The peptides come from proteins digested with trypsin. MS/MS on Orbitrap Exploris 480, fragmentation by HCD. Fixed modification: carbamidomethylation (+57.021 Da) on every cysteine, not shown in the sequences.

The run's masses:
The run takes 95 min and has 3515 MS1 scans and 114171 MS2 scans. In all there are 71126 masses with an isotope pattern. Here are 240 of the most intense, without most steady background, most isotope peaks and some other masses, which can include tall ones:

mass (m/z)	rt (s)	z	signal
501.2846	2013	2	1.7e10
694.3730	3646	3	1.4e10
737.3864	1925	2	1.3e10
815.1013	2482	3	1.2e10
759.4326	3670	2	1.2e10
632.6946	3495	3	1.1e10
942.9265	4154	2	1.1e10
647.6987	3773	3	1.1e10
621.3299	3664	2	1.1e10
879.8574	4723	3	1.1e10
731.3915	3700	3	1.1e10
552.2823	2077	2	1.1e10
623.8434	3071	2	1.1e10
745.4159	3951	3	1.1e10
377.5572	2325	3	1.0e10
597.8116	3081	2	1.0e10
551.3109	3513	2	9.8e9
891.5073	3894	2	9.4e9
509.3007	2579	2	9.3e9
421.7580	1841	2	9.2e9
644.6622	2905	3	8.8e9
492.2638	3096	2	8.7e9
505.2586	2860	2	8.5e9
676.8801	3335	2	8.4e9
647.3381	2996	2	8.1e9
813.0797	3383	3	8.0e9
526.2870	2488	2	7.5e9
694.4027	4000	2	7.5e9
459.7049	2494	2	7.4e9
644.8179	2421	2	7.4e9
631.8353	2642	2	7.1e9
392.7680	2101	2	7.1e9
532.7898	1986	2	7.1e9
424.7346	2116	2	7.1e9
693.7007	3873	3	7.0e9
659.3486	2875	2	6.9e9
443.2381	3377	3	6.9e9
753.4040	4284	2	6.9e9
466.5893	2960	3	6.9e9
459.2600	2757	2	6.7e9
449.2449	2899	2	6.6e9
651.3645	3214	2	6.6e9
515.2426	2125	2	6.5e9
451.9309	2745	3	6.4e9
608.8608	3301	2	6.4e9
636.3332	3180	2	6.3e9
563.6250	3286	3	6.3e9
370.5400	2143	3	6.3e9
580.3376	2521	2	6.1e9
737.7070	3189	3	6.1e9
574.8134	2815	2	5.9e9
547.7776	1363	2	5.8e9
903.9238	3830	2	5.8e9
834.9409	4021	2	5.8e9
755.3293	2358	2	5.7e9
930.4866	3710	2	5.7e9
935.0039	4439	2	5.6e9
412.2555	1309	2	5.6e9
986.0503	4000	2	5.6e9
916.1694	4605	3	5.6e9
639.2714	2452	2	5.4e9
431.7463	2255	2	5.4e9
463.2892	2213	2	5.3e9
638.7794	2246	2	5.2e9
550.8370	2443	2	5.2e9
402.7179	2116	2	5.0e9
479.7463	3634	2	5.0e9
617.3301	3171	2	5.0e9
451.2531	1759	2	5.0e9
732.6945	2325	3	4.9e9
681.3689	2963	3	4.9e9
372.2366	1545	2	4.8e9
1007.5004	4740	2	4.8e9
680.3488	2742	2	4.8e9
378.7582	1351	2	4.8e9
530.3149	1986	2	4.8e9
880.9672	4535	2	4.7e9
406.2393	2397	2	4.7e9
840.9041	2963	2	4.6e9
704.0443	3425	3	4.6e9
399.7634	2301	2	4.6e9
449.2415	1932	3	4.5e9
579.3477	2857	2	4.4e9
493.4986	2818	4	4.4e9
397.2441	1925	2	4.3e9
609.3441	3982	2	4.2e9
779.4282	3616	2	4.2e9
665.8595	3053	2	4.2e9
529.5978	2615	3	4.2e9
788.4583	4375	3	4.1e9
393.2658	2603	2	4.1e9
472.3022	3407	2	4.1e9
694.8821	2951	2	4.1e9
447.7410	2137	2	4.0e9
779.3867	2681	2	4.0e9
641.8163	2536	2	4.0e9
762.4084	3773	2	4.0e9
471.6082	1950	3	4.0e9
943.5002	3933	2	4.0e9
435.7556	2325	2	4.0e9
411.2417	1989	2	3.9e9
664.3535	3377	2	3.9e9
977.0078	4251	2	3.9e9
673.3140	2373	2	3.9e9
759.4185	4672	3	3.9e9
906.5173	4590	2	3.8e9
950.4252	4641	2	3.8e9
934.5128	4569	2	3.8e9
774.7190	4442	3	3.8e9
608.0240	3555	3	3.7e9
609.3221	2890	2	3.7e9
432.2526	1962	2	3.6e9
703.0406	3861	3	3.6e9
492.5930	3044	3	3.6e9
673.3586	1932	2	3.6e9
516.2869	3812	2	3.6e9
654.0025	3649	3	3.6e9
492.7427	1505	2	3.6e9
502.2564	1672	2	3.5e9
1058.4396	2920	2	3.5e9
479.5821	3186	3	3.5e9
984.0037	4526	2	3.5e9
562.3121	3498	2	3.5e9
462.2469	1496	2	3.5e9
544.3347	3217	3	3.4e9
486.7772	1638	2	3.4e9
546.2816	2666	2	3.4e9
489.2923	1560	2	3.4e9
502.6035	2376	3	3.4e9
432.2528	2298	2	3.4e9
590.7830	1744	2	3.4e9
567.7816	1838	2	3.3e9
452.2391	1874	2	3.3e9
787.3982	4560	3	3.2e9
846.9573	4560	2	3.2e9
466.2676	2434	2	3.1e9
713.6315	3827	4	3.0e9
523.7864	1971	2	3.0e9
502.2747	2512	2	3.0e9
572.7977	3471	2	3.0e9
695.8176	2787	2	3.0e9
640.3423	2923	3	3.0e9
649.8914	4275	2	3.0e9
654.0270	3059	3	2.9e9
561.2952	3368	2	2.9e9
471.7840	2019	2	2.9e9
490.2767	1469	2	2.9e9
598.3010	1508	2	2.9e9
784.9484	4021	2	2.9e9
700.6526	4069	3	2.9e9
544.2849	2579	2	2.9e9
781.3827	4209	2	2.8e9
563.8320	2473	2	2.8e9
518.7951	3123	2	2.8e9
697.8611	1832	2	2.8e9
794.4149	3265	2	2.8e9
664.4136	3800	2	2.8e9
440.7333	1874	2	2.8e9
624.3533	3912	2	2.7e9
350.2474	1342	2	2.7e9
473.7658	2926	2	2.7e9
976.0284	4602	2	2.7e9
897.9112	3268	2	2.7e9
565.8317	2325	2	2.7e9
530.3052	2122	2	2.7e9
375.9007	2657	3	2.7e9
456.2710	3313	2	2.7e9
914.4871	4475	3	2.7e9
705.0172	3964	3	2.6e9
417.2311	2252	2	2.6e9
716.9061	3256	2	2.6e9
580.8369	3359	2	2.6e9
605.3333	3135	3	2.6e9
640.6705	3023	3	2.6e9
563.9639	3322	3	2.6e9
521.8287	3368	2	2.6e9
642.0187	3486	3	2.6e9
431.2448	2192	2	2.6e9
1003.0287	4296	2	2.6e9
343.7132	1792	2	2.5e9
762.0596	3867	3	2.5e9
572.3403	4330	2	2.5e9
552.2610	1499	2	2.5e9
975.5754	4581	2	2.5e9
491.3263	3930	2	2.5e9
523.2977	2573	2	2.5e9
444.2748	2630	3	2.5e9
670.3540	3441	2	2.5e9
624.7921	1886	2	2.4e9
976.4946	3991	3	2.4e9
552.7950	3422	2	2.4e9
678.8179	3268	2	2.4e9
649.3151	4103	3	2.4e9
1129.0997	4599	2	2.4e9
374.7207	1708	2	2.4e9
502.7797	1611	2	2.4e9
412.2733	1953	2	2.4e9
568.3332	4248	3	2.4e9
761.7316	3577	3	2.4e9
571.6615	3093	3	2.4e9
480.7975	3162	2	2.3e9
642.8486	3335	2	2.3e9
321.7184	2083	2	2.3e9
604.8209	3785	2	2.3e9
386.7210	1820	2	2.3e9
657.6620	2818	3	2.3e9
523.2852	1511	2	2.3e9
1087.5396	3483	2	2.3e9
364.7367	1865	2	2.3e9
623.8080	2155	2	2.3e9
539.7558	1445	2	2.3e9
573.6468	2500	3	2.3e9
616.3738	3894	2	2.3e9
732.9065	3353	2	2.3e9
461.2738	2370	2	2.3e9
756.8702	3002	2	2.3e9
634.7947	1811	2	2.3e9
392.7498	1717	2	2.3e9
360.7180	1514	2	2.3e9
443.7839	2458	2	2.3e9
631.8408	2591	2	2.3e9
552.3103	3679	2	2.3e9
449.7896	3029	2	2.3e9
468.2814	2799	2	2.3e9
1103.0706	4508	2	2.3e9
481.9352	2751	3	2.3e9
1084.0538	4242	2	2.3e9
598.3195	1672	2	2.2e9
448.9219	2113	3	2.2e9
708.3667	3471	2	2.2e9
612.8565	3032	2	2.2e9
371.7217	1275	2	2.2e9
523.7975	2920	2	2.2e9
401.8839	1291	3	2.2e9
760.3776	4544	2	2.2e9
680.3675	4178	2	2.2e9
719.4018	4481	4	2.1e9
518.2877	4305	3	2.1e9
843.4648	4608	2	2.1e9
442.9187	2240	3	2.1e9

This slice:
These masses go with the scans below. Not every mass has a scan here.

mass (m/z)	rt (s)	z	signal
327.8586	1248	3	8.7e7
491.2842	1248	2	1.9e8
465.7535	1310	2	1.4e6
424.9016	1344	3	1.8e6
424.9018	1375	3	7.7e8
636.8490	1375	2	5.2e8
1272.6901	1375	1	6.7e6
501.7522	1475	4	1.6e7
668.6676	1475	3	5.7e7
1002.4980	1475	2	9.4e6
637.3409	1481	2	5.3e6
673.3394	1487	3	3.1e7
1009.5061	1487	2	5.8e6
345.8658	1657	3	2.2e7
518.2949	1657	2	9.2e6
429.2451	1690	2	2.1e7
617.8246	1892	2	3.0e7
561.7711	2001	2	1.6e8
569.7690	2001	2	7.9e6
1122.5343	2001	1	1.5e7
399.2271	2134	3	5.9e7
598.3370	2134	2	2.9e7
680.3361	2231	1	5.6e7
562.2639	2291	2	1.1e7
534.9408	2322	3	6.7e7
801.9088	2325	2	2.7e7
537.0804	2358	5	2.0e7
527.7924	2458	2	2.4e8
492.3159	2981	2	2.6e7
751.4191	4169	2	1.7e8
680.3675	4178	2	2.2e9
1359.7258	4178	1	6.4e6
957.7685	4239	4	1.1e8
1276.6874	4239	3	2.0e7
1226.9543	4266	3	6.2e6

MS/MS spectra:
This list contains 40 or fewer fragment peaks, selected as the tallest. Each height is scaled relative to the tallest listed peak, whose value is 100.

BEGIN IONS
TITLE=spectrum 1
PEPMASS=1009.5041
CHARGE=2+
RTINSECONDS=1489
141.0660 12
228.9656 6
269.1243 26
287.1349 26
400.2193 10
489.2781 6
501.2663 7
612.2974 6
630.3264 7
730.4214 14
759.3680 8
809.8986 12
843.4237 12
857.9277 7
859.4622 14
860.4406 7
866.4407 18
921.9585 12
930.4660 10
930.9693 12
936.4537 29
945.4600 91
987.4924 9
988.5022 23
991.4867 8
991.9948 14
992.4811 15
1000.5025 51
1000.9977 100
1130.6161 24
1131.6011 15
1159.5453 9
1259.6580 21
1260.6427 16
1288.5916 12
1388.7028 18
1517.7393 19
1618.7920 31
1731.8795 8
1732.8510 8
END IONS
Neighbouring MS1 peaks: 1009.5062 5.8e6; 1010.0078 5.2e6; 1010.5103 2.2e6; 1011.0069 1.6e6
Marked peaks: 489.2781 = y4; 730.4214 = y6; 859.4622 = y7; 988.5022 = y8; 1130.6161 = y9; 1259.6580 = y10; 630.3264 = y10^2+; 1388.7028 = y11; 1517.7393 = y12; 759.3680 = y12^2+; 1618.7920 = y13; 809.8986 = y13^2+; 1731.8795 = y14; 866.4407 = y14^2+; 930.4660 = y15^2+; 287.1349 = b3; 400.2193 = b4; 501.2663 = b5; 1159.5453 = b10; 1288.5916 = b11; 843.4237 = b14^2+; 936.4537 = b16^2+; 857.9277 = y14-NH3^2+; 921.9585 = y15-NH3^2+; 141.0660 = b2-H2O; 269.1243 = b3-H2O; 612.2974 = b6-H2O; 1000.5025 = precursor-H2O^2+; 1000.9977 = precursor-NH3^2+; 930.9693 = y15^2+ iso1
Best match: GTQLTEEEK[Methyl]EELQRGEK
Conf.: highly likely, 90%

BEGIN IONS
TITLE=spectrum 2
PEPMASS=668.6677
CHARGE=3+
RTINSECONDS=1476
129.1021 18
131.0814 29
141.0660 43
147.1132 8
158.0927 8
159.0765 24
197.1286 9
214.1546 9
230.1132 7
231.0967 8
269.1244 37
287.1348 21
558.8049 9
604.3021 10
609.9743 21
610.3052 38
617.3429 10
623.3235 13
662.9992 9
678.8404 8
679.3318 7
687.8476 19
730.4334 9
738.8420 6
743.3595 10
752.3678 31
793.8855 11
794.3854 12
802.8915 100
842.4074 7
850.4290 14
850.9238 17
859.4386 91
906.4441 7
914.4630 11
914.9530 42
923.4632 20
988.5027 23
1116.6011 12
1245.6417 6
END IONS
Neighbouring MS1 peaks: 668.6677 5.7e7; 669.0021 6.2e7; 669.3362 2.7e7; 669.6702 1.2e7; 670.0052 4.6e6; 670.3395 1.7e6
Against scan 1, the neutral mass is about 14.01 Da lighter. Recurring here: that scan's b3 and y8. Moved by the same mass, divided by the ion's charge: that scan's y9 to 1116.6011, y10 to 1245.6417, y10^2+ to 623.3235, y12^2+ to 752.3678, y13^2+ to 802.8915.
Marked peaks: 147.1132 = y1; 617.3429 = y5; 988.5027 = y8; 1116.6011 = y9; 558.8049 = y9^2+; 1245.6417 = y10; 623.3235 = y10^2+; 687.8476 = y11^2+; 752.3678 = y12^2+; 802.8915 = y13^2+; 859.4386 = y14^2+; 923.4632 = y15^2+; 159.0765 = b2; 287.1348 = b3; 129.1021 = y1-H2O; 678.8404 = y11-H2O^2+; 679.3318 = y11-NH3^2+; 743.3595 = y12-H2O^2+; 793.8855 = y13-H2O^2+; 794.3854 = y13-NH3^2+; 850.4290 = y14-H2O^2+; 850.9238 = y14-NH3^2+; 914.4630 = y15-H2O^2+; 914.9530 = y15-NH3^2+; 141.0660 = b2-H2O; 269.1244 = b3-H2O; 131.0814 = a2; 230.1132 = internal TQ; 231.0967 = internal TE
Best match: GTQLTEEEKEELQRGEK
Conf.: almost certain, 99%

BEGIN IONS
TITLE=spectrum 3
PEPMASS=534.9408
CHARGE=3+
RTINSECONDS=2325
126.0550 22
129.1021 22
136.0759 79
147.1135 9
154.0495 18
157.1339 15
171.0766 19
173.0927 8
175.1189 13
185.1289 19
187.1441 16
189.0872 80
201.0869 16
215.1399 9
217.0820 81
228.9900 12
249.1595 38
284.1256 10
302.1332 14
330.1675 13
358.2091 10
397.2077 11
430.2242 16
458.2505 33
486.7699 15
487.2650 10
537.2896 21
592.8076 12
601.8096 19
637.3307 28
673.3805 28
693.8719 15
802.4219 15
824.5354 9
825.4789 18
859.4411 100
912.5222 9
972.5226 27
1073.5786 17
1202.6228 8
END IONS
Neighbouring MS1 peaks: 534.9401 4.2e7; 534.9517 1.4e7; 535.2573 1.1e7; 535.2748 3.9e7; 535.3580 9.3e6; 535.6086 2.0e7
Marked peaks: 175.1189 = y1; 458.2505 = y3; 673.3805 = y5; 802.4219 = y6; 859.4411 = y7; 430.2242 = y7^2+; 972.5226 = y8; 486.7699 = y8^2+; 1073.5786 = y9; 537.2896 = y9^2+; 1202.6228 = y10; 601.8096 = y10^2+; 637.3307 = y11^2+; 693.8719 = y12^2+; 217.0820 = b2; 330.1675 = b3; 592.8076 = y10-H2O^2+; 189.0872 = a2; 157.1339 = internal LA-CO; 173.0927 = internal AE-CO; 185.1289 = internal LA; 187.1441 = internal TI-CO; 201.0869 = internal AE; 215.1399 = internal TI; 284.1256 = internal AET-H2O; 302.1332 = internal AET
Best match: SELAETIGESKPWR
Conf.: almost certain, 99%

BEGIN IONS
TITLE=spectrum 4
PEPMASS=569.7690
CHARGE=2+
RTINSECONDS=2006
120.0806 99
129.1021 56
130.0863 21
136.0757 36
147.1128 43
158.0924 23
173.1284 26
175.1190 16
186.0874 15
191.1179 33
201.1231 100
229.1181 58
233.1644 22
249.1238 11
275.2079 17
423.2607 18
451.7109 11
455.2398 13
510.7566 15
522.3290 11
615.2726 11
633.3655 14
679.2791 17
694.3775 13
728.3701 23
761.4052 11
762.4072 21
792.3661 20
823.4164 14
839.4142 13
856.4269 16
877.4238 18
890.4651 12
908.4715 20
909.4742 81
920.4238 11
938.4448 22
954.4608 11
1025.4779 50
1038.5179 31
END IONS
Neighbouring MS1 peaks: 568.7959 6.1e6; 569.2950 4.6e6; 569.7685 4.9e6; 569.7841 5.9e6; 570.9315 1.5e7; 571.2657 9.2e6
Marked peaks: 175.1190 = y1; 679.2791 = y5; 792.3661 = y6; 920.4238 = y7; 158.0924 = y1-NH3; 728.3701 = y6-CH4SO; 856.4269 = y7-CH4SO; 451.7109 = y7-H2O^2+; 191.1179 = a2; 120.0806 = immonium F
Best match: AFQLM[Oxidation]NNER
Conf.: almost certain, 99%
Likely interfering peptide: ISDEGDVYLK (2+, m/z 569.78): 147.1128 = y1; 201.1231 = b2; 423.2607 = y3; 522.3290 = y4; 694.3775 = y6; 823.4164 = y7; 938.4448 = y8; 1025.4779 = y9

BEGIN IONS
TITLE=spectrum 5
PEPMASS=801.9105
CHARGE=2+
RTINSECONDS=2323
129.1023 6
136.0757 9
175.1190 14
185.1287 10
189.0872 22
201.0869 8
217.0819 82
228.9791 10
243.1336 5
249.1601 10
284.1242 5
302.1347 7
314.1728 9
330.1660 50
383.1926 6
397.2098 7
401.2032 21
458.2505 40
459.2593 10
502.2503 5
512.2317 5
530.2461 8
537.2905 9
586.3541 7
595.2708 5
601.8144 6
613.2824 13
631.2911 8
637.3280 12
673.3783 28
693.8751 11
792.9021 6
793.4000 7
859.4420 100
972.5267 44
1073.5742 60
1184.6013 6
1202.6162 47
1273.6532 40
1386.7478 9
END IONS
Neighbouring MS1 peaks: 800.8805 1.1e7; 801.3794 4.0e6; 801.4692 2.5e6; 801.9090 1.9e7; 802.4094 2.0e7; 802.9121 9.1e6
The same neutral mass as scan 3, at another charge and at about the same time. Recurring here: scan 3's y7, y8, y9, y9^2+, y10, y10^2+, y11^2+ and y12^2+.
Marked peaks: 175.1190 = y1; 458.2505 = y3; 673.3783 = y5; 859.4420 = y7; 972.5267 = y8; 1073.5742 = y9; 537.2905 = y9^2+; 1202.6162 = y10; 601.8144 = y10^2+; 1273.6532 = y11; 637.3280 = y11^2+; 1386.7478 = y12; 693.8751 = y12^2+; 217.0819 = b2; 330.1660 = b3; 401.2032 = b4; 530.2461 = b5; 631.2911 = b6; 1184.6013 = y10-H2O; 383.1926 = b4-H2O; 512.2317 = b5-H2O; 613.2824 = b6-H2O; 189.0872 = a2; 502.2503 = a5; 792.9021 = precursor-H2O^2+; 793.4000 = precursor-NH3^2+; 185.1287 = internal LA; 201.0869 = internal AE; 243.1336 = internal EL; 284.1242 = internal AET-H2O; 302.1347 = internal AET; 314.1728 = internal ELA
Best match: SELAETIGESKPWR
Conf.: almost certain, 99%

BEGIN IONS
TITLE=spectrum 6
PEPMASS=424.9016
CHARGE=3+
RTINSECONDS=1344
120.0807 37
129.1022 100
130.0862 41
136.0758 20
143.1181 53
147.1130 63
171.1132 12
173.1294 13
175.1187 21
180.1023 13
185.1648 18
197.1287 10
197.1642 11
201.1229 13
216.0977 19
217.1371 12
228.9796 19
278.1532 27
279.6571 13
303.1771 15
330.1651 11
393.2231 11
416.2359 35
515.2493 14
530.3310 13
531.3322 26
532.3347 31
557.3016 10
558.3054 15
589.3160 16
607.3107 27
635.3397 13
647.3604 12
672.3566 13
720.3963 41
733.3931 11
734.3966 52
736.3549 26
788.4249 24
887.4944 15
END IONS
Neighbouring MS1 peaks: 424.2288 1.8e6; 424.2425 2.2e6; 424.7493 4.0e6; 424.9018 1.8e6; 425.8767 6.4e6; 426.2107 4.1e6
Marked peaks: 147.1130 = y1; 788.4249 = y7; 887.4944 = y8; 171.1132 = b2; 129.1022 = y1-H2O; 130.0862 = y1-NH3; 143.1181 = a2
Best match: AVSQVAELRGDK
Conf.: highly likely, 90%

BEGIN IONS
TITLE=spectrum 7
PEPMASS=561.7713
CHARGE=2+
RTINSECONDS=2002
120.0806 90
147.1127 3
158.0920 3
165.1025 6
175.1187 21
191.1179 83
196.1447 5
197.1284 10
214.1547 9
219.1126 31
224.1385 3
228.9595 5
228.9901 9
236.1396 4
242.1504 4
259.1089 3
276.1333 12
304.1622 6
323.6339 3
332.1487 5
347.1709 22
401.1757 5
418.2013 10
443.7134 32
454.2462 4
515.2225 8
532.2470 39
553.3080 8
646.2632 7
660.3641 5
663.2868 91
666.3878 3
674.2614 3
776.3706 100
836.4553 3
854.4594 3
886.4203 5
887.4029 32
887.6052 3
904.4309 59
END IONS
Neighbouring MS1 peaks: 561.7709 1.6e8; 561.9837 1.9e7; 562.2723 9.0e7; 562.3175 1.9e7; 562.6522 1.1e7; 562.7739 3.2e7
Compared with scan 4, this peptide measures about 16.00 Da lighter. Shared peaks include that scan's y1. Shifted by that mass: scan 4's y5 to 663.2868, y6 to 776.3706, y7 to 904.4309.
Marked peaks: 175.1187 = y1; 304.1622 = y2; 418.2013 = y3; 532.2470 = y4; 663.2868 = y5; 332.1487 = y5^2+; 776.3706 = y6; 904.4309 = y7; 219.1126 = b2; 347.1709 = b3; 158.0920 = y1-NH3; 401.1757 = y3-NH3; 515.2225 = y4-NH3; 646.2632 = y5-NH3; 323.6339 = y5-NH3^2+; 886.4203 = y7-H2O; 887.4029 = y7-NH3; 443.7134 = y7-H2O^2+; 191.1179 = a2; 214.1547 = internal QL-CO; 242.1504 = internal QL; 276.1333 = internal FQ; 120.0806 = immonium F
Best match: AFQLMNNER
Conf.: almost certain, 99%

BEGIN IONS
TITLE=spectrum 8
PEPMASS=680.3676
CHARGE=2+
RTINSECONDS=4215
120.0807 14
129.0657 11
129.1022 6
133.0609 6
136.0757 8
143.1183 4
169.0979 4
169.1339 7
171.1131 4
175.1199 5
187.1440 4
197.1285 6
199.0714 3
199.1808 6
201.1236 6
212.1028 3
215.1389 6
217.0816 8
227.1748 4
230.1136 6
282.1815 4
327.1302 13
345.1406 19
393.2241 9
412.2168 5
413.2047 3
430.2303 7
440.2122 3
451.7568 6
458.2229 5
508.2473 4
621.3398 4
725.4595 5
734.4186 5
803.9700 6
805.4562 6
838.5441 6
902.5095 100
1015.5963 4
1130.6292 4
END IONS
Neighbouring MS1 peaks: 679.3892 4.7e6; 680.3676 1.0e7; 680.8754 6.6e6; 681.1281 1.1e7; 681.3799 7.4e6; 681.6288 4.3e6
Marked peaks: 175.1199 = y1; 393.2241 = y3; 508.2473 = y4; 621.3398 = y5; 734.4186 = y6; 805.4562 = y7; 902.5095 = y8; 451.7568 = y8^2+; 1015.5963 = y9; 1130.6292 = y10; 129.0657 = b2; 230.1136 = b3; 345.1406 = b4; 458.2229 = b5; 212.1028 = b3-H2O; 327.1302 = b4-H2O; 440.2122 = b5-H2O; 430.2303 = a5; 169.0979 = internal PA; 199.0714 = internal TD-H2O; 199.1808 = internal LI-CO; 217.0816 = internal TD; 227.1748 = internal LI; 282.1815 = internal IPA; 120.0807 = immonium F
Best match: GATDIPALIDFAR
Conf.: almost certain, 99%

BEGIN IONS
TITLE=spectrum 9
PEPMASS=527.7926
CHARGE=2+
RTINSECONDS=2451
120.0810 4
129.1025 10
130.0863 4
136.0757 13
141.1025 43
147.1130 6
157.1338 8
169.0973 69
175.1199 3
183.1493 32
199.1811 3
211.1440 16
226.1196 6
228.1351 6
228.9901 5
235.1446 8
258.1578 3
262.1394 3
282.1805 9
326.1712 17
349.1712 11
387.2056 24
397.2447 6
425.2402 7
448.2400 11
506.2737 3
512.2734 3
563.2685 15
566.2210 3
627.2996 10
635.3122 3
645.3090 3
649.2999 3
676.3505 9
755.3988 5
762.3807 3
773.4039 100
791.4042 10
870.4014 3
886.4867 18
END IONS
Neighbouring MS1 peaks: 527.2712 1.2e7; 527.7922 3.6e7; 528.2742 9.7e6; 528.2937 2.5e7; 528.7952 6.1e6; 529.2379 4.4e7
Marked peaks: 147.1130 = y1; 262.1394 = y2; 349.1712 = y3; 448.2400 = y4; 563.2685 = y5; 676.3505 = y6; 773.4039 = y7; 387.2056 = y7^2+; 886.4867 = y8; 169.0973 = b2; 282.1805 = b3; 129.1025 = y1-H2O; 130.0863 = y1-NH3; 755.3988 = y7-H2O; 141.1025 = a2; 183.1493 = internal PL-CO; 211.1440 = internal PL; 326.1712 = internal PLD; 425.2402 = internal PLDV; 512.2734 = internal PLDVS; 627.2996 = internal PLDVSD
Best match: APLPLDVSDK
Conf.: almost certain, 99%

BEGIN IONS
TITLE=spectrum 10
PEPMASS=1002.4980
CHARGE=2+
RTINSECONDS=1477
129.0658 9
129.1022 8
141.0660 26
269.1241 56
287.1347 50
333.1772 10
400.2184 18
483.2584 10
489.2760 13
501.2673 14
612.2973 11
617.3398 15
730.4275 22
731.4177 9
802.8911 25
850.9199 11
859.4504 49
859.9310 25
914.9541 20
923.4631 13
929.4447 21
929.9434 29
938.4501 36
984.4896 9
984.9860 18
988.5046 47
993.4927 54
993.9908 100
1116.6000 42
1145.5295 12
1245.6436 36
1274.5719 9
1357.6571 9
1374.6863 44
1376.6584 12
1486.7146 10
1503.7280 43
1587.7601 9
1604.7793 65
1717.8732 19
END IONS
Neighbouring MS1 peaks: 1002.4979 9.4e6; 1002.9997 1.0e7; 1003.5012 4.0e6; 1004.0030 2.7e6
Same neutral mass as scan 2, at another charge and at about the same time. The peaks in common include that scan's b3, y5, y8, y9, y10, y13^2+ and y15^2+.
Marked peaks: 333.1772 = y3; 489.2760 = y4; 617.3398 = y5; 730.4275 = y6; 988.5046 = y8; 1116.6000 = y9; 1245.6436 = y10; 1374.6863 = y11; 1503.7280 = y12; 1604.7793 = y13; 802.8911 = y13^2+; 1717.8732 = y14; 923.4631 = y15^2+; 287.1347 = b3; 400.2184 = b4; 501.2673 = b5; 1145.5295 = b10; 1274.5719 = b11; 929.4447 = b16^2+; 129.1022 = y1-H2O; 1357.6571 = y11-NH3; 1486.7146 = y12-NH3; 1587.7601 = y13-NH3; 850.9199 = y14-NH3^2+; 914.9541 = y15-NH3^2+; 141.0660 = b2-H2O; 269.1241 = b3-H2O; 483.2584 = b5-H2O; 612.2973 = b6-H2O; 993.4927 = precursor-H2O^2+; 993.9908 = precursor-NH3^2+; 929.9434 = b16^2+ iso1
Best match: GTQLTEEEKEELQRGEK
Conf.: almost certain, 99%

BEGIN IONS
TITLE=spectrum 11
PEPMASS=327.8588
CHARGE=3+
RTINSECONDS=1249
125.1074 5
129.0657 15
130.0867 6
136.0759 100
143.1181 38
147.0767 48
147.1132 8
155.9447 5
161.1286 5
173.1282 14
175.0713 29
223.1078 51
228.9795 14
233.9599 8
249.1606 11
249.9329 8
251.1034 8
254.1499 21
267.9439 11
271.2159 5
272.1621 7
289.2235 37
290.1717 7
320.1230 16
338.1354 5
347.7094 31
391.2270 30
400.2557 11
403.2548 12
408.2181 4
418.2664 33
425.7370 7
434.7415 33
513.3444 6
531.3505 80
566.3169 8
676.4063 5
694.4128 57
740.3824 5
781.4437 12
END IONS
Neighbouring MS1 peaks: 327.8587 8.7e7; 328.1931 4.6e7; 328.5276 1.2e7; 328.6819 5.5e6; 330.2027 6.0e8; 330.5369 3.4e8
Marked peaks: 147.1132 = y1; 289.2235 = y2; 418.2664 = y3; 531.3505 = y4; 694.4128 = y5; 347.7094 = y5^2+; 781.4437 = y6; 391.2270 = y6^2+; 434.7415 = y7^2+; 130.0867 = y1-NH3; 400.2557 = y3-H2O; 513.3444 = y4-H2O; 676.4063 = y5-H2O; 425.7370 = y7-H2O^2+; 173.1282 = a2; 147.0767 = internal SS-CO; 175.0713 = internal SS; 223.1078 = internal SY-CO; 251.1034 = internal SY; 254.1499 = internal EK[Methyl]-H2O; 272.1621 = internal EK[Methyl]; 320.1230 = internal SSY-H2O; 338.1354 = internal SSY; 136.0759 = immonium Y
Best match: LSSYLEK[Methyl]K
Conf.: more likely than not, 65%
Other candidates: LSSYLEKK[Methyl] - less likely, 25%
Same sequence; the site is what is uncertain.

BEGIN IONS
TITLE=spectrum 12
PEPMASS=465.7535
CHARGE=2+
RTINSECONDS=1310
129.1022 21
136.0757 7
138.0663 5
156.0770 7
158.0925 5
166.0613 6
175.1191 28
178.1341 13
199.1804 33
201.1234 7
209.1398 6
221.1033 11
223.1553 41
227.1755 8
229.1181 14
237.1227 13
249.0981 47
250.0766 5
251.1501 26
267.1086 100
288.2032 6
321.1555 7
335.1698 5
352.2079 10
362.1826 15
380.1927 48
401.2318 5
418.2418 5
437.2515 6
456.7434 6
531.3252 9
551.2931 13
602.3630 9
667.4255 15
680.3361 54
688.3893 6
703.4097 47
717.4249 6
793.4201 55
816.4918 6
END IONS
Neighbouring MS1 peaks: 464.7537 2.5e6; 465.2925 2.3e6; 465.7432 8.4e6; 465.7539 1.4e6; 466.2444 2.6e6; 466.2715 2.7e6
Marked peaks: 175.1191 = y1; 288.2032 = y2; 401.2318 = y6^2+; 158.0925 = y1-NH3; 456.7434 = precursor-H2O^2+
Best match: ELRDELR
Conf.: highly likely, 90%
Likely interfering peptide: IITAIKDR (2+, m/z 465.29): 227.1755 = b2; 418.2418 = y3; 531.3252 = y4; 602.3630 = y5; 703.4097 = y6; 816.4918 = y7

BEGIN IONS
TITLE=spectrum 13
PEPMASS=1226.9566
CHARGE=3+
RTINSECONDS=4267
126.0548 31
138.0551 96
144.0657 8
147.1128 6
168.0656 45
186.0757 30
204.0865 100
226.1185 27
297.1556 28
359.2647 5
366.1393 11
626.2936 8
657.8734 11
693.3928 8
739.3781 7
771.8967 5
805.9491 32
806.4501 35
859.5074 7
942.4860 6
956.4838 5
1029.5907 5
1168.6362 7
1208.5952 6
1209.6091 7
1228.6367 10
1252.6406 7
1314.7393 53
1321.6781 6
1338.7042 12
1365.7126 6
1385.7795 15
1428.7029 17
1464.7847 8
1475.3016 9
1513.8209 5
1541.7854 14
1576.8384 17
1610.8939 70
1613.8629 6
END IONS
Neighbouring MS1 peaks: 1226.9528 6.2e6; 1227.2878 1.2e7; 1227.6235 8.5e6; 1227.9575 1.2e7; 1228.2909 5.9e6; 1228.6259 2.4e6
Marked peaks: none made
Best match: no reliable match

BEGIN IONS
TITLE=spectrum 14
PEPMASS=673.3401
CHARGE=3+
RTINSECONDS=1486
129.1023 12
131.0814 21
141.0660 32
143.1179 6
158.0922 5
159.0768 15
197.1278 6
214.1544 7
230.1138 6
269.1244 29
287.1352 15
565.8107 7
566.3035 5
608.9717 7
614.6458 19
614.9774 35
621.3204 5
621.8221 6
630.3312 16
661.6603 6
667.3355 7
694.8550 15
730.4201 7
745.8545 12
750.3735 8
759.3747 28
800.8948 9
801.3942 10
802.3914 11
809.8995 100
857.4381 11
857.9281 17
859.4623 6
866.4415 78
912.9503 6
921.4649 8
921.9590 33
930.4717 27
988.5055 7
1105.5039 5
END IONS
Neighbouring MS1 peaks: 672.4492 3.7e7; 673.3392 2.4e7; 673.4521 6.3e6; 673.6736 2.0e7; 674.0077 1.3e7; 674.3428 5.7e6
Same neutral mass as scan 1, in a different charge state and at about the same time. The peaks in common include scan 1's y6, y7, y8, y10^2+, y12^2+, y13^2+, y14^2+ and y15^2+.
Marked peaks: 730.4201 = y6; 859.4623 = y7; 988.5055 = y8; 565.8107 = y9^2+; 630.3312 = y10^2+; 694.8550 = y11^2+; 759.3747 = y12^2+; 809.8995 = y13^2+; 866.4415 = y14^2+; 930.4717 = y15^2+; 159.0768 = b2; 287.1352 = b3; 129.1023 = y1-H2O; 621.8221 = y10-NH3^2+; 750.3735 = y12-H2O^2+; 800.8948 = y13-H2O^2+; 857.4381 = y14-H2O^2+; 857.9281 = y14-NH3^2+; 921.4649 = y15-H2O^2+; 921.9590 = y15-NH3^2+; 141.0660 = b2-H2O; 269.1244 = b3-H2O; 131.0814 = a2; 667.3355 = precursor-H2O^3+; 230.1138 = internal TQ; 801.3942 = y13-H2O^2+ iso1
Best match: GTQLTEEEK[Methyl]EELQRGEK
Conf.: highly likely, 85%

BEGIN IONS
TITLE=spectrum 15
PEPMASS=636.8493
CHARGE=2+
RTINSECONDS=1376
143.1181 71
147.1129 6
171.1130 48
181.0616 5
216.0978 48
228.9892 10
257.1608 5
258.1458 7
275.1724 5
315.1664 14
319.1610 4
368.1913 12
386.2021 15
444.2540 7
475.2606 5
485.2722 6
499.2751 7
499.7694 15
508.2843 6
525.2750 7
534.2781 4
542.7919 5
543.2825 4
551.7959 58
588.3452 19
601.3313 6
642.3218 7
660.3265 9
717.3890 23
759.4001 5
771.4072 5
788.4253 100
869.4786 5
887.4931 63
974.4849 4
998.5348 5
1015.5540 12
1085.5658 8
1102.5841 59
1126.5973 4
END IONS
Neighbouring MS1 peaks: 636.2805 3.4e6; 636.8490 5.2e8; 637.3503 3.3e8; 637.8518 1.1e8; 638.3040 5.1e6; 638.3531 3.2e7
Same neutral mass as scan 6, in a different charge state. The peaks in common include scan 6's b2, y1, y7 and y8.
Marked peaks: 147.1129 = y1; 319.1610 = y3; 475.2606 = y4; 588.3452 = y5; 717.3890 = y6; 788.4253 = y7; 887.4931 = y8; 444.2540 = y8^2+; 1015.5540 = y9; 508.2843 = y9^2+; 1102.5841 = y10; 551.7959 = y10^2+; 601.3313 = y11^2+; 171.1130 = b2; 258.1458 = b3; 386.2021 = b4; 485.2722 = b5; 771.4072 = y7-NH3; 869.4786 = y8-H2O; 998.5348 = y9-NH3; 499.2751 = y9-H2O^2+; 499.7694 = y9-NH3^2+; 1085.5658 = y10-NH3; 542.7919 = y10-H2O^2+; 543.2825 = y10-NH3^2+; 368.1913 = b4-H2O; 143.1181 = a2; 216.0978 = internal SQ; 315.1664 = internal VSQ
Best match: AVSQVAELRGDK
Conf.: almost certain, 99%

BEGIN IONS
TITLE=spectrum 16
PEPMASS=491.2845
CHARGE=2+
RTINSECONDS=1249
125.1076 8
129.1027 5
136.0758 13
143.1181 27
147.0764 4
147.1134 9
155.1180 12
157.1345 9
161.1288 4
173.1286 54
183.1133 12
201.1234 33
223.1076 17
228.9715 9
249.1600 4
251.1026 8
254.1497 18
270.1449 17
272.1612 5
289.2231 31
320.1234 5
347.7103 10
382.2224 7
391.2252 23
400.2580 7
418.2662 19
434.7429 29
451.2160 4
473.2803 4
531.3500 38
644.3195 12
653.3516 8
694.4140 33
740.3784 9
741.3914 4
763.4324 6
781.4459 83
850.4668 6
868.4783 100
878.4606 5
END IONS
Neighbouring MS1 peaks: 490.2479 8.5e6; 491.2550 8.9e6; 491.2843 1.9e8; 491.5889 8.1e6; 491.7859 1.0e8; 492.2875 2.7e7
Marked peaks: 147.1134 = y1; 289.2231 = y2; 418.2662 = y3; 531.3500 = y4; 694.4140 = y5; 347.7103 = y5^2+; 781.4459 = y6; 391.2252 = y6^2+; 868.4783 = y7; 434.7429 = y7^2+; 201.1234 = b2; 451.2160 = b4; 129.1027 = y1-H2O; 400.2580 = y3-H2O; 763.4324 = y6-H2O; 382.2224 = y6-H2O^2+; 850.4668 = y7-H2O; 183.1133 = b2-H2O; 270.1449 = b3-H2O; 173.1286 = a2; 223.1076 = internal SY-CO; 251.1026 = internal SY; 254.1497 = internal EK[Methyl]-H2O; 272.1612 = internal EK[Methyl]; 136.0758 = immonium Y
Best match: LSSYLEK[Methyl]K
Conf.: more likely than not, 65%
Other candidates: LSSYLEKK[Methyl] - less likely, 25%
Same sequence; the site is what is uncertain.

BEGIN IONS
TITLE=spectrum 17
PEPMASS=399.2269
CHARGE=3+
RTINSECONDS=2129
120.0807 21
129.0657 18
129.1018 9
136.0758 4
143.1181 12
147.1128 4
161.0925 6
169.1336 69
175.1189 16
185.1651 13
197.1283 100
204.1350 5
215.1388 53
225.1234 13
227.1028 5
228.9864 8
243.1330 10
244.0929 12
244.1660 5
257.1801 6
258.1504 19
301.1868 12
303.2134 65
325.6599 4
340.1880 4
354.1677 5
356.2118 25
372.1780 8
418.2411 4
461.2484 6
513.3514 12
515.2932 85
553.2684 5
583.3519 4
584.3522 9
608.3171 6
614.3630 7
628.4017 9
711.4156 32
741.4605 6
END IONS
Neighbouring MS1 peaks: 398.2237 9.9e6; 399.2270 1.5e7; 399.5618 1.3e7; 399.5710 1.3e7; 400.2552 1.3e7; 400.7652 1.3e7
Marked peaks: 175.1189 = y1; 303.2134 = y2; 418.2411 = y3; 515.2932 = y4; 258.1504 = y4^2+; 614.3630 = y5; 711.4156 = y6; 356.2118 = y6^2+; 243.1330 = b2; 372.1780 = b3; 225.1234 = b2-H2O; 354.1677 = b3-H2O; 215.1388 = a2; 169.1336 = internal PV-CO; 197.1283 = internal PV; 340.1880 = internal EIP
Best match: EIEIPVPDKR
Conf.: almost certain, 99%

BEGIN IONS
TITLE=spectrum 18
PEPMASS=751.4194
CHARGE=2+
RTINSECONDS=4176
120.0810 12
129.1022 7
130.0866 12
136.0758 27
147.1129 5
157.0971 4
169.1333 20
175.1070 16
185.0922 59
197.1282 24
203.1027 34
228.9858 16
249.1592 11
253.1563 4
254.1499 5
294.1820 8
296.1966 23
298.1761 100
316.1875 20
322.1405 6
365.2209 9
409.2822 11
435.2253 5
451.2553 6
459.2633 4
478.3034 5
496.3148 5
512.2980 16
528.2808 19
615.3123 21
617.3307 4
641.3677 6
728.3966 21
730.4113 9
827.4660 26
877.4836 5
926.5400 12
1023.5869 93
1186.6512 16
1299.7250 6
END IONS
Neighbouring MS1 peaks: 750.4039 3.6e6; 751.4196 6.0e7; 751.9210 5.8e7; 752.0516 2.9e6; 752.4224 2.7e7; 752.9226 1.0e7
Marked peaks: 147.1129 = y1; 294.1820 = y2; 365.2209 = y3; 528.2808 = y4; 615.3123 = y5; 728.3966 = y6; 827.4660 = y7; 926.5400 = y8; 1023.5869 = y9; 512.2980 = y9^2+; 1186.6512 = y10; 1299.7250 = y11; 203.1027 = b2; 316.1875 = b3; 129.1022 = y1-H2O; 130.0866 = y1-NH3; 641.3677 = y11-H2O^2+; 185.0922 = b2-H2O; 298.1761 = b3-H2O; 175.1070 = a2; 169.1333 = internal PV-CO; 197.1282 = internal PV; 296.1966 = internal PVV; 322.1405 = internal SYA; 409.2822 = internal PVVI; 435.2253 = internal ISYA; 459.2633 = internal YPVV; 496.3148 = internal PVVIS; 120.0810 = immonium F; 136.0758 = immonium Y
Best match: TTLYPVVISYAFK
Conf.: almost certain, 99%

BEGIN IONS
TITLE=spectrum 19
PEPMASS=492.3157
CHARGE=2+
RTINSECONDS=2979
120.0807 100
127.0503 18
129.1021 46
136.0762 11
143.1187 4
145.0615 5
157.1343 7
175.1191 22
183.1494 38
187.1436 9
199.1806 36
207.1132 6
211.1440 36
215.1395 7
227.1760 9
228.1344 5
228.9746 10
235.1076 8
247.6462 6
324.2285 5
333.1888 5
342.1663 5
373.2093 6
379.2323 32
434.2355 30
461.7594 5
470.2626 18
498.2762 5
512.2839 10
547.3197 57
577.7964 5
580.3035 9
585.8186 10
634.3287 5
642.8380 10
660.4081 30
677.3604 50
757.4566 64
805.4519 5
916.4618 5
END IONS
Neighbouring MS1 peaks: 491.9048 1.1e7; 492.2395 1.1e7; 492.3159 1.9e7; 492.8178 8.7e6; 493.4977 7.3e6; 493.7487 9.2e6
Marked peaks: 175.1191 = y1; 333.1888 = y3; 434.2355 = y4; 547.3197 = y5; 660.4081 = y6; 757.4566 = y7; 379.2323 = y7^2+; 227.1760 = b2; 324.2285 = b3; 199.1806 = a2; 373.2093 = internal ITGT
Best match: LLPLITGTR
Conf.: almost certain, 99%

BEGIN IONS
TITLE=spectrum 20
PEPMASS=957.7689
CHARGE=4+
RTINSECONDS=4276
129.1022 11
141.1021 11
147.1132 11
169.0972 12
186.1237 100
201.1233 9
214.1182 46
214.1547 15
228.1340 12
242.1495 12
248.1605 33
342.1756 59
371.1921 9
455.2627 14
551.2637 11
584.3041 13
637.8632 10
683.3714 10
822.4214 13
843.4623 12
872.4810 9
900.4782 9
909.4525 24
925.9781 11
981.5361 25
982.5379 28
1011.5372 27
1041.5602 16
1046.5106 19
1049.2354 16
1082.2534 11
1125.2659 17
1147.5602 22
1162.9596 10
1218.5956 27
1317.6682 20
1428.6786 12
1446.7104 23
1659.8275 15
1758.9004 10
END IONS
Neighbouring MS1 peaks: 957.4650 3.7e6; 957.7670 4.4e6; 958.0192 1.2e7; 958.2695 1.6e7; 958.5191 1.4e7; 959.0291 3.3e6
Marked peaks: 147.1132 = y1; 248.1605 = y2; 551.2637 = y5; 822.4214 = y8; 909.4525 = y9; 1046.5106 = y10; 1147.5602 = y11; 1218.5956 = y12; 1317.6682 = y13; 1446.7104 = y14; 1659.8275 = y16; 1758.9004 = y17; 1041.5602 = y20^2+; 1011.5372 = y29^3+; 1049.2354 = y30^3+; 1082.2534 = y31^3+; 1125.2659 = y32^3+; 1162.9596 = y33^3+; 872.4810 = y33^4+; 214.1182 = b2; 342.1756 = b3; 455.2627 = b4; 584.3041 = b5; 683.3714 = b6; 981.5361 = b9; 129.1022 = y1-H2O; 1428.6786 = y14-H2O; 186.1237 = a2; 214.1547 = internal QI-CO; 228.1340 = internal VQ; 242.1495 = internal QI; 371.1921 = internal QIE; 982.5379 = b9 iso1
Best match: NVQIEVLGQIGRPINDPLIVNVEVATHSGTITSDTK
Conf.: almost certain, 99%

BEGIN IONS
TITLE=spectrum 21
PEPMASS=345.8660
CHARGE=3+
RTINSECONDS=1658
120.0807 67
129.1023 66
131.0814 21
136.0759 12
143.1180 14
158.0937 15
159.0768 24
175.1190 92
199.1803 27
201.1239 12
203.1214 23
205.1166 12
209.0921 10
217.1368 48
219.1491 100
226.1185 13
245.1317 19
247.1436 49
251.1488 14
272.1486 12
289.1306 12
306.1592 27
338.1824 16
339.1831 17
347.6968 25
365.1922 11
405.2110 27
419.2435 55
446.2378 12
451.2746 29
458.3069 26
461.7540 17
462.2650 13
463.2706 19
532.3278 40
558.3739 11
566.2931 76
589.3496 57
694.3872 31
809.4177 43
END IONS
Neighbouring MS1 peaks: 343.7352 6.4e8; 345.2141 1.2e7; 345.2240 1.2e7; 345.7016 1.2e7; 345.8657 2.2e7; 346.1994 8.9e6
Marked peaks: 175.1190 = y1; 338.1824 = y2; 566.2931 = y4; 694.3872 = y5; 347.6968 = y5^2+; 809.4177 = y6; 405.2110 = y6^2+; 461.7540 = y7^2+; 158.0937 = y1-NH3; 339.1831 = y5-NH3^2+; 199.1803 = a2; 136.0759 = immonium Y
Best match: ILDKDLYR
Conf.: almost certain, 99%

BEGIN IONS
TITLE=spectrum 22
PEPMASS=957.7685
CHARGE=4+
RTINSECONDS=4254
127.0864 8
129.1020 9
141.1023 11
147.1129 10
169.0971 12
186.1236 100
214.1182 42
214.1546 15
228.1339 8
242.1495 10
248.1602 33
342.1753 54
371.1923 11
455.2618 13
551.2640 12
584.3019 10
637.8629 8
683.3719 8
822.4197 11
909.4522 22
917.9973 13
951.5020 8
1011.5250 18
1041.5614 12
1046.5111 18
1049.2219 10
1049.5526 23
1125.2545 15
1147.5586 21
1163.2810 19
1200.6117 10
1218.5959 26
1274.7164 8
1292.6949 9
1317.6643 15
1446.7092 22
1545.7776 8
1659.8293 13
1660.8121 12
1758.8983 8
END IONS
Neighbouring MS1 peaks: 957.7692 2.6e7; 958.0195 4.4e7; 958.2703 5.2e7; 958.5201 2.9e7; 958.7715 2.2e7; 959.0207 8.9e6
The same precursor as scan 20 and at about the same time. The peaks in common include that scan's y11, y12, y13, y14, y16, y17, y20^2+ and y30^3+.
Marked peaks: 147.1129 = y1; 248.1602 = y2; 551.2640 = y5; 822.4197 = y8; 909.4522 = y9; 1046.5111 = y10; 1147.5586 = y11; 1218.5959 = y12; 1317.6643 = y13; 1446.7092 = y14; 1545.7776 = y15; 1659.8293 = y16; 1758.8983 = y17; 1041.5614 = y20^2+; 1049.2219 = y30^3+; 214.1182 = b2; 342.1753 = b3; 455.2618 = b4; 584.3019 = b5; 683.3719 = b6; 129.1020 = y1-H2O; 186.1236 = a2; 214.1546 = internal QI-CO; 228.1339 = internal VQ; 242.1495 = internal QI; 371.1923 = internal QIE; 1049.5526 = y30^3+ iso1
Best match: NVQIEVLGQIGRPINDPLIVNVEVATHSGTITSDTK
Conf.: almost certain, 99%

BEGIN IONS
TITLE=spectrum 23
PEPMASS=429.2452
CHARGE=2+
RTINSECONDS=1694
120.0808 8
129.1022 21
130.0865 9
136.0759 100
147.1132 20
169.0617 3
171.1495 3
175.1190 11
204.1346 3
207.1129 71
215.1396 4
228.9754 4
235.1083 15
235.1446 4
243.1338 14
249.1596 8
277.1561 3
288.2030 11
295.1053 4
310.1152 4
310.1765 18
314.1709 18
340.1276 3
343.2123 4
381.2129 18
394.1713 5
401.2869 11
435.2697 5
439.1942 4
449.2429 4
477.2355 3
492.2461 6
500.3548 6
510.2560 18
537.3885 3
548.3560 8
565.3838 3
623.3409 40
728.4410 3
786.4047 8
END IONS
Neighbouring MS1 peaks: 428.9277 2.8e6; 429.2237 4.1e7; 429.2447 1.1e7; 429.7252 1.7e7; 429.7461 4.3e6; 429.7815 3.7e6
Marked peaks: 175.1190 = y1; 288.2030 = y2; 401.2869 = y3; 500.3548 = y4; 728.4410 = y7; 169.0617 = b2-H2O; 340.1276 = b4-H2O; 439.1942 = b5-H2O
Best match: EGGNVLLR
Conf.: highly likely, 90%

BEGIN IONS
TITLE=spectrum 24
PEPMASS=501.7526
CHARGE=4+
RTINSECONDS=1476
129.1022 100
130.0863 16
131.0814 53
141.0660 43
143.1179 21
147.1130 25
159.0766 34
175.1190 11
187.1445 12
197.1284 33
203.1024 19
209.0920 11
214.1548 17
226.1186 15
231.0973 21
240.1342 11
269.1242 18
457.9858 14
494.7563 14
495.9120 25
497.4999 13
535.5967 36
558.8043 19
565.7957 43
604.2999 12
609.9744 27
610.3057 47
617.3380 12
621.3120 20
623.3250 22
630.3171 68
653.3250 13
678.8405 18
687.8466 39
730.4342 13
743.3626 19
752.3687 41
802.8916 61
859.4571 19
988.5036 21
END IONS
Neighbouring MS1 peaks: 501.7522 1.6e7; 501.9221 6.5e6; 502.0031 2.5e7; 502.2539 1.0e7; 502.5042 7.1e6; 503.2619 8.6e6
Same neutral mass as scan 2, in a different charge state and at about the same time. Recurring here: scan 2's y1, y5, y8, y9^2+, y10^2+, y11^2+, y12^2+ and y13^2+.
Marked peaks: 147.1130 = y1; 617.3380 = y5; 859.4571 = y7; 988.5036 = y8; 494.7563 = y8^2+; 558.8043 = y9^2+; 623.3250 = y10^2+; 687.8466 = y11^2+; 752.3687 = y12^2+; 802.8916 = y13^2+; 535.5967 = y13^3+; 159.0766 = b2; 129.1022 = y1-H2O; 130.0863 = y1-NH3; 678.8405 = y11-H2O^2+; 743.3626 = y12-H2O^2+; 141.0660 = b2-H2O; 269.1242 = b3-H2O; 131.0814 = a2; 497.4999 = precursor-NH3^4+; 203.1024 = internal TE-CO; 231.0973 = internal TE
Best match: GTQLTEEEKEELQRGEK
Conf.: almost certain, 99%

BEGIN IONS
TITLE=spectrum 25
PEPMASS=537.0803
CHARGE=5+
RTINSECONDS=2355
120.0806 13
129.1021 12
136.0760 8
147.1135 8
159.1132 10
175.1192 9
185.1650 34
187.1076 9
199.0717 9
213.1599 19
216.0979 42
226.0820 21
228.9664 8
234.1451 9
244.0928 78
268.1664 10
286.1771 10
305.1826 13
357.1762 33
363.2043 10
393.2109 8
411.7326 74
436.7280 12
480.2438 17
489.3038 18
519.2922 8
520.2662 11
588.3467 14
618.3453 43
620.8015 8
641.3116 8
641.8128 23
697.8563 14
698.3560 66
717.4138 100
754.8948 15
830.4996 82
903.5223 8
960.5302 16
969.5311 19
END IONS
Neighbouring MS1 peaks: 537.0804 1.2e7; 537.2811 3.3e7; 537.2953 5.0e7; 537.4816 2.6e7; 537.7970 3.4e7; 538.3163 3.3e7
Marked peaks: none made
Best match: no peptide assigned

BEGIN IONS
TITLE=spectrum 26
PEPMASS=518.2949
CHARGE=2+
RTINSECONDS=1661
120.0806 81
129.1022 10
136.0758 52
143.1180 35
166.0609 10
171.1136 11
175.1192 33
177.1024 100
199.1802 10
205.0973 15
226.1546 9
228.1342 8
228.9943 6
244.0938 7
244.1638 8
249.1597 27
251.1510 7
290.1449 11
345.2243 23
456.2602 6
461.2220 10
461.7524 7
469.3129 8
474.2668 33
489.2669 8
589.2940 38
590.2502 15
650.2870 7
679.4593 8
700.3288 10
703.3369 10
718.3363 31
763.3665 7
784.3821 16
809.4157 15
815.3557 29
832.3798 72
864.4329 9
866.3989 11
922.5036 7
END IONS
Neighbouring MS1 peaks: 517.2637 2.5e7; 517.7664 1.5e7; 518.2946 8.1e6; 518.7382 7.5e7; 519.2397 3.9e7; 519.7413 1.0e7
The same neutral mass as scan 21, at another charge and at about the same time. The peaks in common include that scan's y1, y6 and y7^2+.
Marked peaks: 175.1192 = y1; 809.4157 = y6; 922.5036 = y7; 461.7524 = y7^2+; 199.1802 = a2; 136.0758 = immonium Y
Best match: ILDKDLYR
Conf.: highly likely, 90%

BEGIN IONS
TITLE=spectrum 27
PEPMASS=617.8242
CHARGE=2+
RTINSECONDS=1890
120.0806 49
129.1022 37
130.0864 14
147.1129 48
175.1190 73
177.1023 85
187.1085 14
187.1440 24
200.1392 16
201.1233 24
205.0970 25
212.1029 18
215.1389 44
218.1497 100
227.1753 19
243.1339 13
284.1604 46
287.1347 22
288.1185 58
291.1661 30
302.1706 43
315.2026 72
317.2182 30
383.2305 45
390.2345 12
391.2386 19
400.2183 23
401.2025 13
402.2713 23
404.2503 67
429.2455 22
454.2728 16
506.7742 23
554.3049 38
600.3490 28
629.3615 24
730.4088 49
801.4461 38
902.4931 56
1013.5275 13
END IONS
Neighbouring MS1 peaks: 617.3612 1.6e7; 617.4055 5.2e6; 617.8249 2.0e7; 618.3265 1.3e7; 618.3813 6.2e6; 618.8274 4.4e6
Marked peaks: 147.1129 = y1; 218.1497 = y2; 315.2026 = y3; 429.2455 = y4; 629.3615 = y6; 730.4088 = y7; 801.4461 = y8; 902.4931 = y9; 205.0970 = b2; 129.1022 = y1-H2O; 130.0864 = y1-NH3; 200.1392 = y2-H2O; 201.1233 = y2-NH3; 1013.5275 = y10-NH3; 506.7742 = y10-H2O^2+; 177.1023 = a2; 212.1029 = internal NP; 284.1604 = internal TSL-H2O; 302.1706 = internal TSL; 120.0806 = immonium F
Best match: GFQTATSLNPAK
Conf.: almost certain, 99%

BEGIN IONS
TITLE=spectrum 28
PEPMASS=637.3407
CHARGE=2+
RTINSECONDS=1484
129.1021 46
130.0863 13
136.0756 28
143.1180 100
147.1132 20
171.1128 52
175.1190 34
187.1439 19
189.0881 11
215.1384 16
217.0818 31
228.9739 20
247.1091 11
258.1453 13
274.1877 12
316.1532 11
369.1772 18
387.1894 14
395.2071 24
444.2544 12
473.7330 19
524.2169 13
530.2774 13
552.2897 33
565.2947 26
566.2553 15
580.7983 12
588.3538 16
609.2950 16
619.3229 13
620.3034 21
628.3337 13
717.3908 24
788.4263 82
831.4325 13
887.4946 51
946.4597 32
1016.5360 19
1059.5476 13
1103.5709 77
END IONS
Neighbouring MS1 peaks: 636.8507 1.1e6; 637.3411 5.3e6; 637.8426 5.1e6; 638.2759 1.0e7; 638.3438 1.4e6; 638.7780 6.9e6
Relative to scan 15, this peptide measures about 0.98 Da heavier. Recurring here: that scan's b2, b3, y1, y5, y6, y7, y8 and y8^2+. Shifted by that mass, divided by the ion's charge: scan 15's b4 to 387.1894, y9 to 1016.5360, y10 to 1103.5709, y10^2+ to 552.2897.
Marked peaks: 147.1132 = y1; 588.3538 = y5; 717.3908 = y6; 788.4263 = y7; 887.4946 = y8; 444.2544 = y8^2+; 1016.5360 = y9; 1103.5709 = y10; 552.2897 = y10^2+; 171.1128 = b2; 258.1453 = b3; 387.1894 = b4; 129.1021 = y1-H2O; 130.0863 = y1-NH3; 369.1772 = b4-H2O; 143.1180 = a2; 628.3337 = precursor-H2O^2+; 189.0881 = internal SQ[Deamidated]-CO; 217.0818 = internal SQ[Deamidated]; 316.1532 = internal VSQ[Deamidated]
Best match: AVSQ[Deamidated]VAELRGDK
Conf.: almost certain, 99%

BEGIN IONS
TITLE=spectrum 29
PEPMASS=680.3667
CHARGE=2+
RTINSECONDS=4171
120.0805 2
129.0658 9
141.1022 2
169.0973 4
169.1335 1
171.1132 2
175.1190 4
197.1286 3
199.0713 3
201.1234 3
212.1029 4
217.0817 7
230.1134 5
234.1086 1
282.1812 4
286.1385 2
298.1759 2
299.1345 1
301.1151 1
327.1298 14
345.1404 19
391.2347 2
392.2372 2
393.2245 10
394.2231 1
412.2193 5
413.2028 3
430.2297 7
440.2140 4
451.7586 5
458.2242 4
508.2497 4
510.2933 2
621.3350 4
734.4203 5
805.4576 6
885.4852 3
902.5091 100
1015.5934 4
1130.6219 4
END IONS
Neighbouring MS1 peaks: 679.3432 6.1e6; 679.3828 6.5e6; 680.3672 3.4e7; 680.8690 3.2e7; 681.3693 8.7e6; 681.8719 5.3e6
Same precursor as scan 8. The peaks in common include that scan's y4, y5, y6, y7, y8, y8^2+, y9 and y10.
Marked peaks: 175.1190 = y1; 393.2245 = y3; 508.2497 = y4; 621.3350 = y5; 734.4203 = y6; 805.4576 = y7; 902.5091 = y8; 451.7586 = y8^2+; 1015.5934 = y9; 1130.6219 = y10; 129.0658 = b2; 230.1134 = b3; 345.1404 = b4; 458.2242 = b5; 394.2231 = y7-H2O^2+; 885.4852 = y8-NH3; 212.1029 = b3-H2O; 327.1298 = b4-H2O; 440.2140 = b5-H2O; 430.2297 = a5; 141.1022 = internal PA-CO; 169.0973 = internal PA; 199.0713 = internal TD-H2O; 217.0817 = internal TD; 282.1812 = internal IPA; 510.2933 = internal PALID; 120.0805 = immonium F
Best match: GATDIPALIDFAR
Conf.: almost certain, 99%

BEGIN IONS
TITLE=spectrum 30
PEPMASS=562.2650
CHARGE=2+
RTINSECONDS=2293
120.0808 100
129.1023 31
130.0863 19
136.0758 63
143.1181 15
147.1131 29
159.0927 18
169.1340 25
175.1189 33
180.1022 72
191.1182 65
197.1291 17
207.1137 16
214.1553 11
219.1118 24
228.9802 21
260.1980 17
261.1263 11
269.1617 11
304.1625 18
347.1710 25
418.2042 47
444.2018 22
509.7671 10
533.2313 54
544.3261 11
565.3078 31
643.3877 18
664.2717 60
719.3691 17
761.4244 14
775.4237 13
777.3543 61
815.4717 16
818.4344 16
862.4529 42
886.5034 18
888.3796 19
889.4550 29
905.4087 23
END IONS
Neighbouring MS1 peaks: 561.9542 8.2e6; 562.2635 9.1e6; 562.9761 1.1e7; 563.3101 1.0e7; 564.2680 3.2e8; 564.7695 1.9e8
Against scan 7, the neutral mass is about 0.99 Da heavier. The peaks in common include scan 7's b2, b3, y1, y2 and y3. Shifted by that mass: scan 7's y4 to 533.2313, y5 to 664.2717, y6 to 777.3543, y7 to 905.4087.
Marked peaks: 175.1189 = y1; 304.1625 = y2; 418.2042 = y3; 533.2313 = y4; 664.2717 = y5; 777.3543 = y6; 905.4087 = y7; 219.1118 = b2; 347.1710 = b3; 888.3796 = y7-NH3; 444.2018 = y7-H2O^2+; 191.1182 = a2; 120.0808 = immonium F
Best match: AFQLMN[Deamidated]NER
Conf.: highly likely, 90%
Other candidates: AFQLMNN[Deamidated]ER - less likely, 10%
Same sequence; the site is what is uncertain.

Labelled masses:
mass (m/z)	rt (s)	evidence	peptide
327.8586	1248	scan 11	LSSYLEK[Methyl]K (site uncertain)
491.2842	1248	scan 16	LSSYLEK[Methyl]K (site uncertain)
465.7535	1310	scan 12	ELRDELR
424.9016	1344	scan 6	AVSQVAELRGDK
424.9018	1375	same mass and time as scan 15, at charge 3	AVSQVAELRGDK
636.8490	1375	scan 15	AVSQVAELRGDK
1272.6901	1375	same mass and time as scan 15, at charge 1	AVSQVAELRGDK
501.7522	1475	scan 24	GTQLTEEEKEELQRGEK
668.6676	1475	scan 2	GTQLTEEEKEELQRGEK
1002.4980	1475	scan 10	GTQLTEEEKEELQRGEK
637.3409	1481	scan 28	AVSQ[Deamidated]VAELRGDK
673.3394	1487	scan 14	GTQLTEEEK[Methyl]EELQRGEK
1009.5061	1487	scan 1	GTQLTEEEK[Methyl]EELQRGEK
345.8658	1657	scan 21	ILDKDLYR
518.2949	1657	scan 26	ILDKDLYR
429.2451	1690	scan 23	EGGNVLLR
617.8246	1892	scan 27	GFQTATSLNPAK
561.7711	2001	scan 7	AFQLMNNER
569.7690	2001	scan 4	AFQLM[Oxidation]NNER
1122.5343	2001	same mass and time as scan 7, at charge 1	AFQLMNNER
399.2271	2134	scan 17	EIEIPVPDKR
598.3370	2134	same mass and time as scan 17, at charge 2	EIEIPVPDKR
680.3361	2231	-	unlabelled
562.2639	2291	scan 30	AFQLMN[Deamidated]NER (site uncertain)
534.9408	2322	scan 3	SELAETIGESKPWR
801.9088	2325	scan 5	SELAETIGESKPWR
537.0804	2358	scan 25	unlabelled
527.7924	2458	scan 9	APLPLDVSDK
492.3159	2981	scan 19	LLPLITGTR
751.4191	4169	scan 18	TTLYPVVISYAFK
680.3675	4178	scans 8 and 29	GATDIPALIDFAR
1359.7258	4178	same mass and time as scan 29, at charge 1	GATDIPALIDFAR
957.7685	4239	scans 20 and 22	NVQIEVLGQIGRPINDPLIVNVEVATHSGTITSDTK
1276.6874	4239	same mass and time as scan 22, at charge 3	NVQIEVLGQIGRPINDPLIVNVEVATHSGTITSDTK
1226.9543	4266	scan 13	unlabelled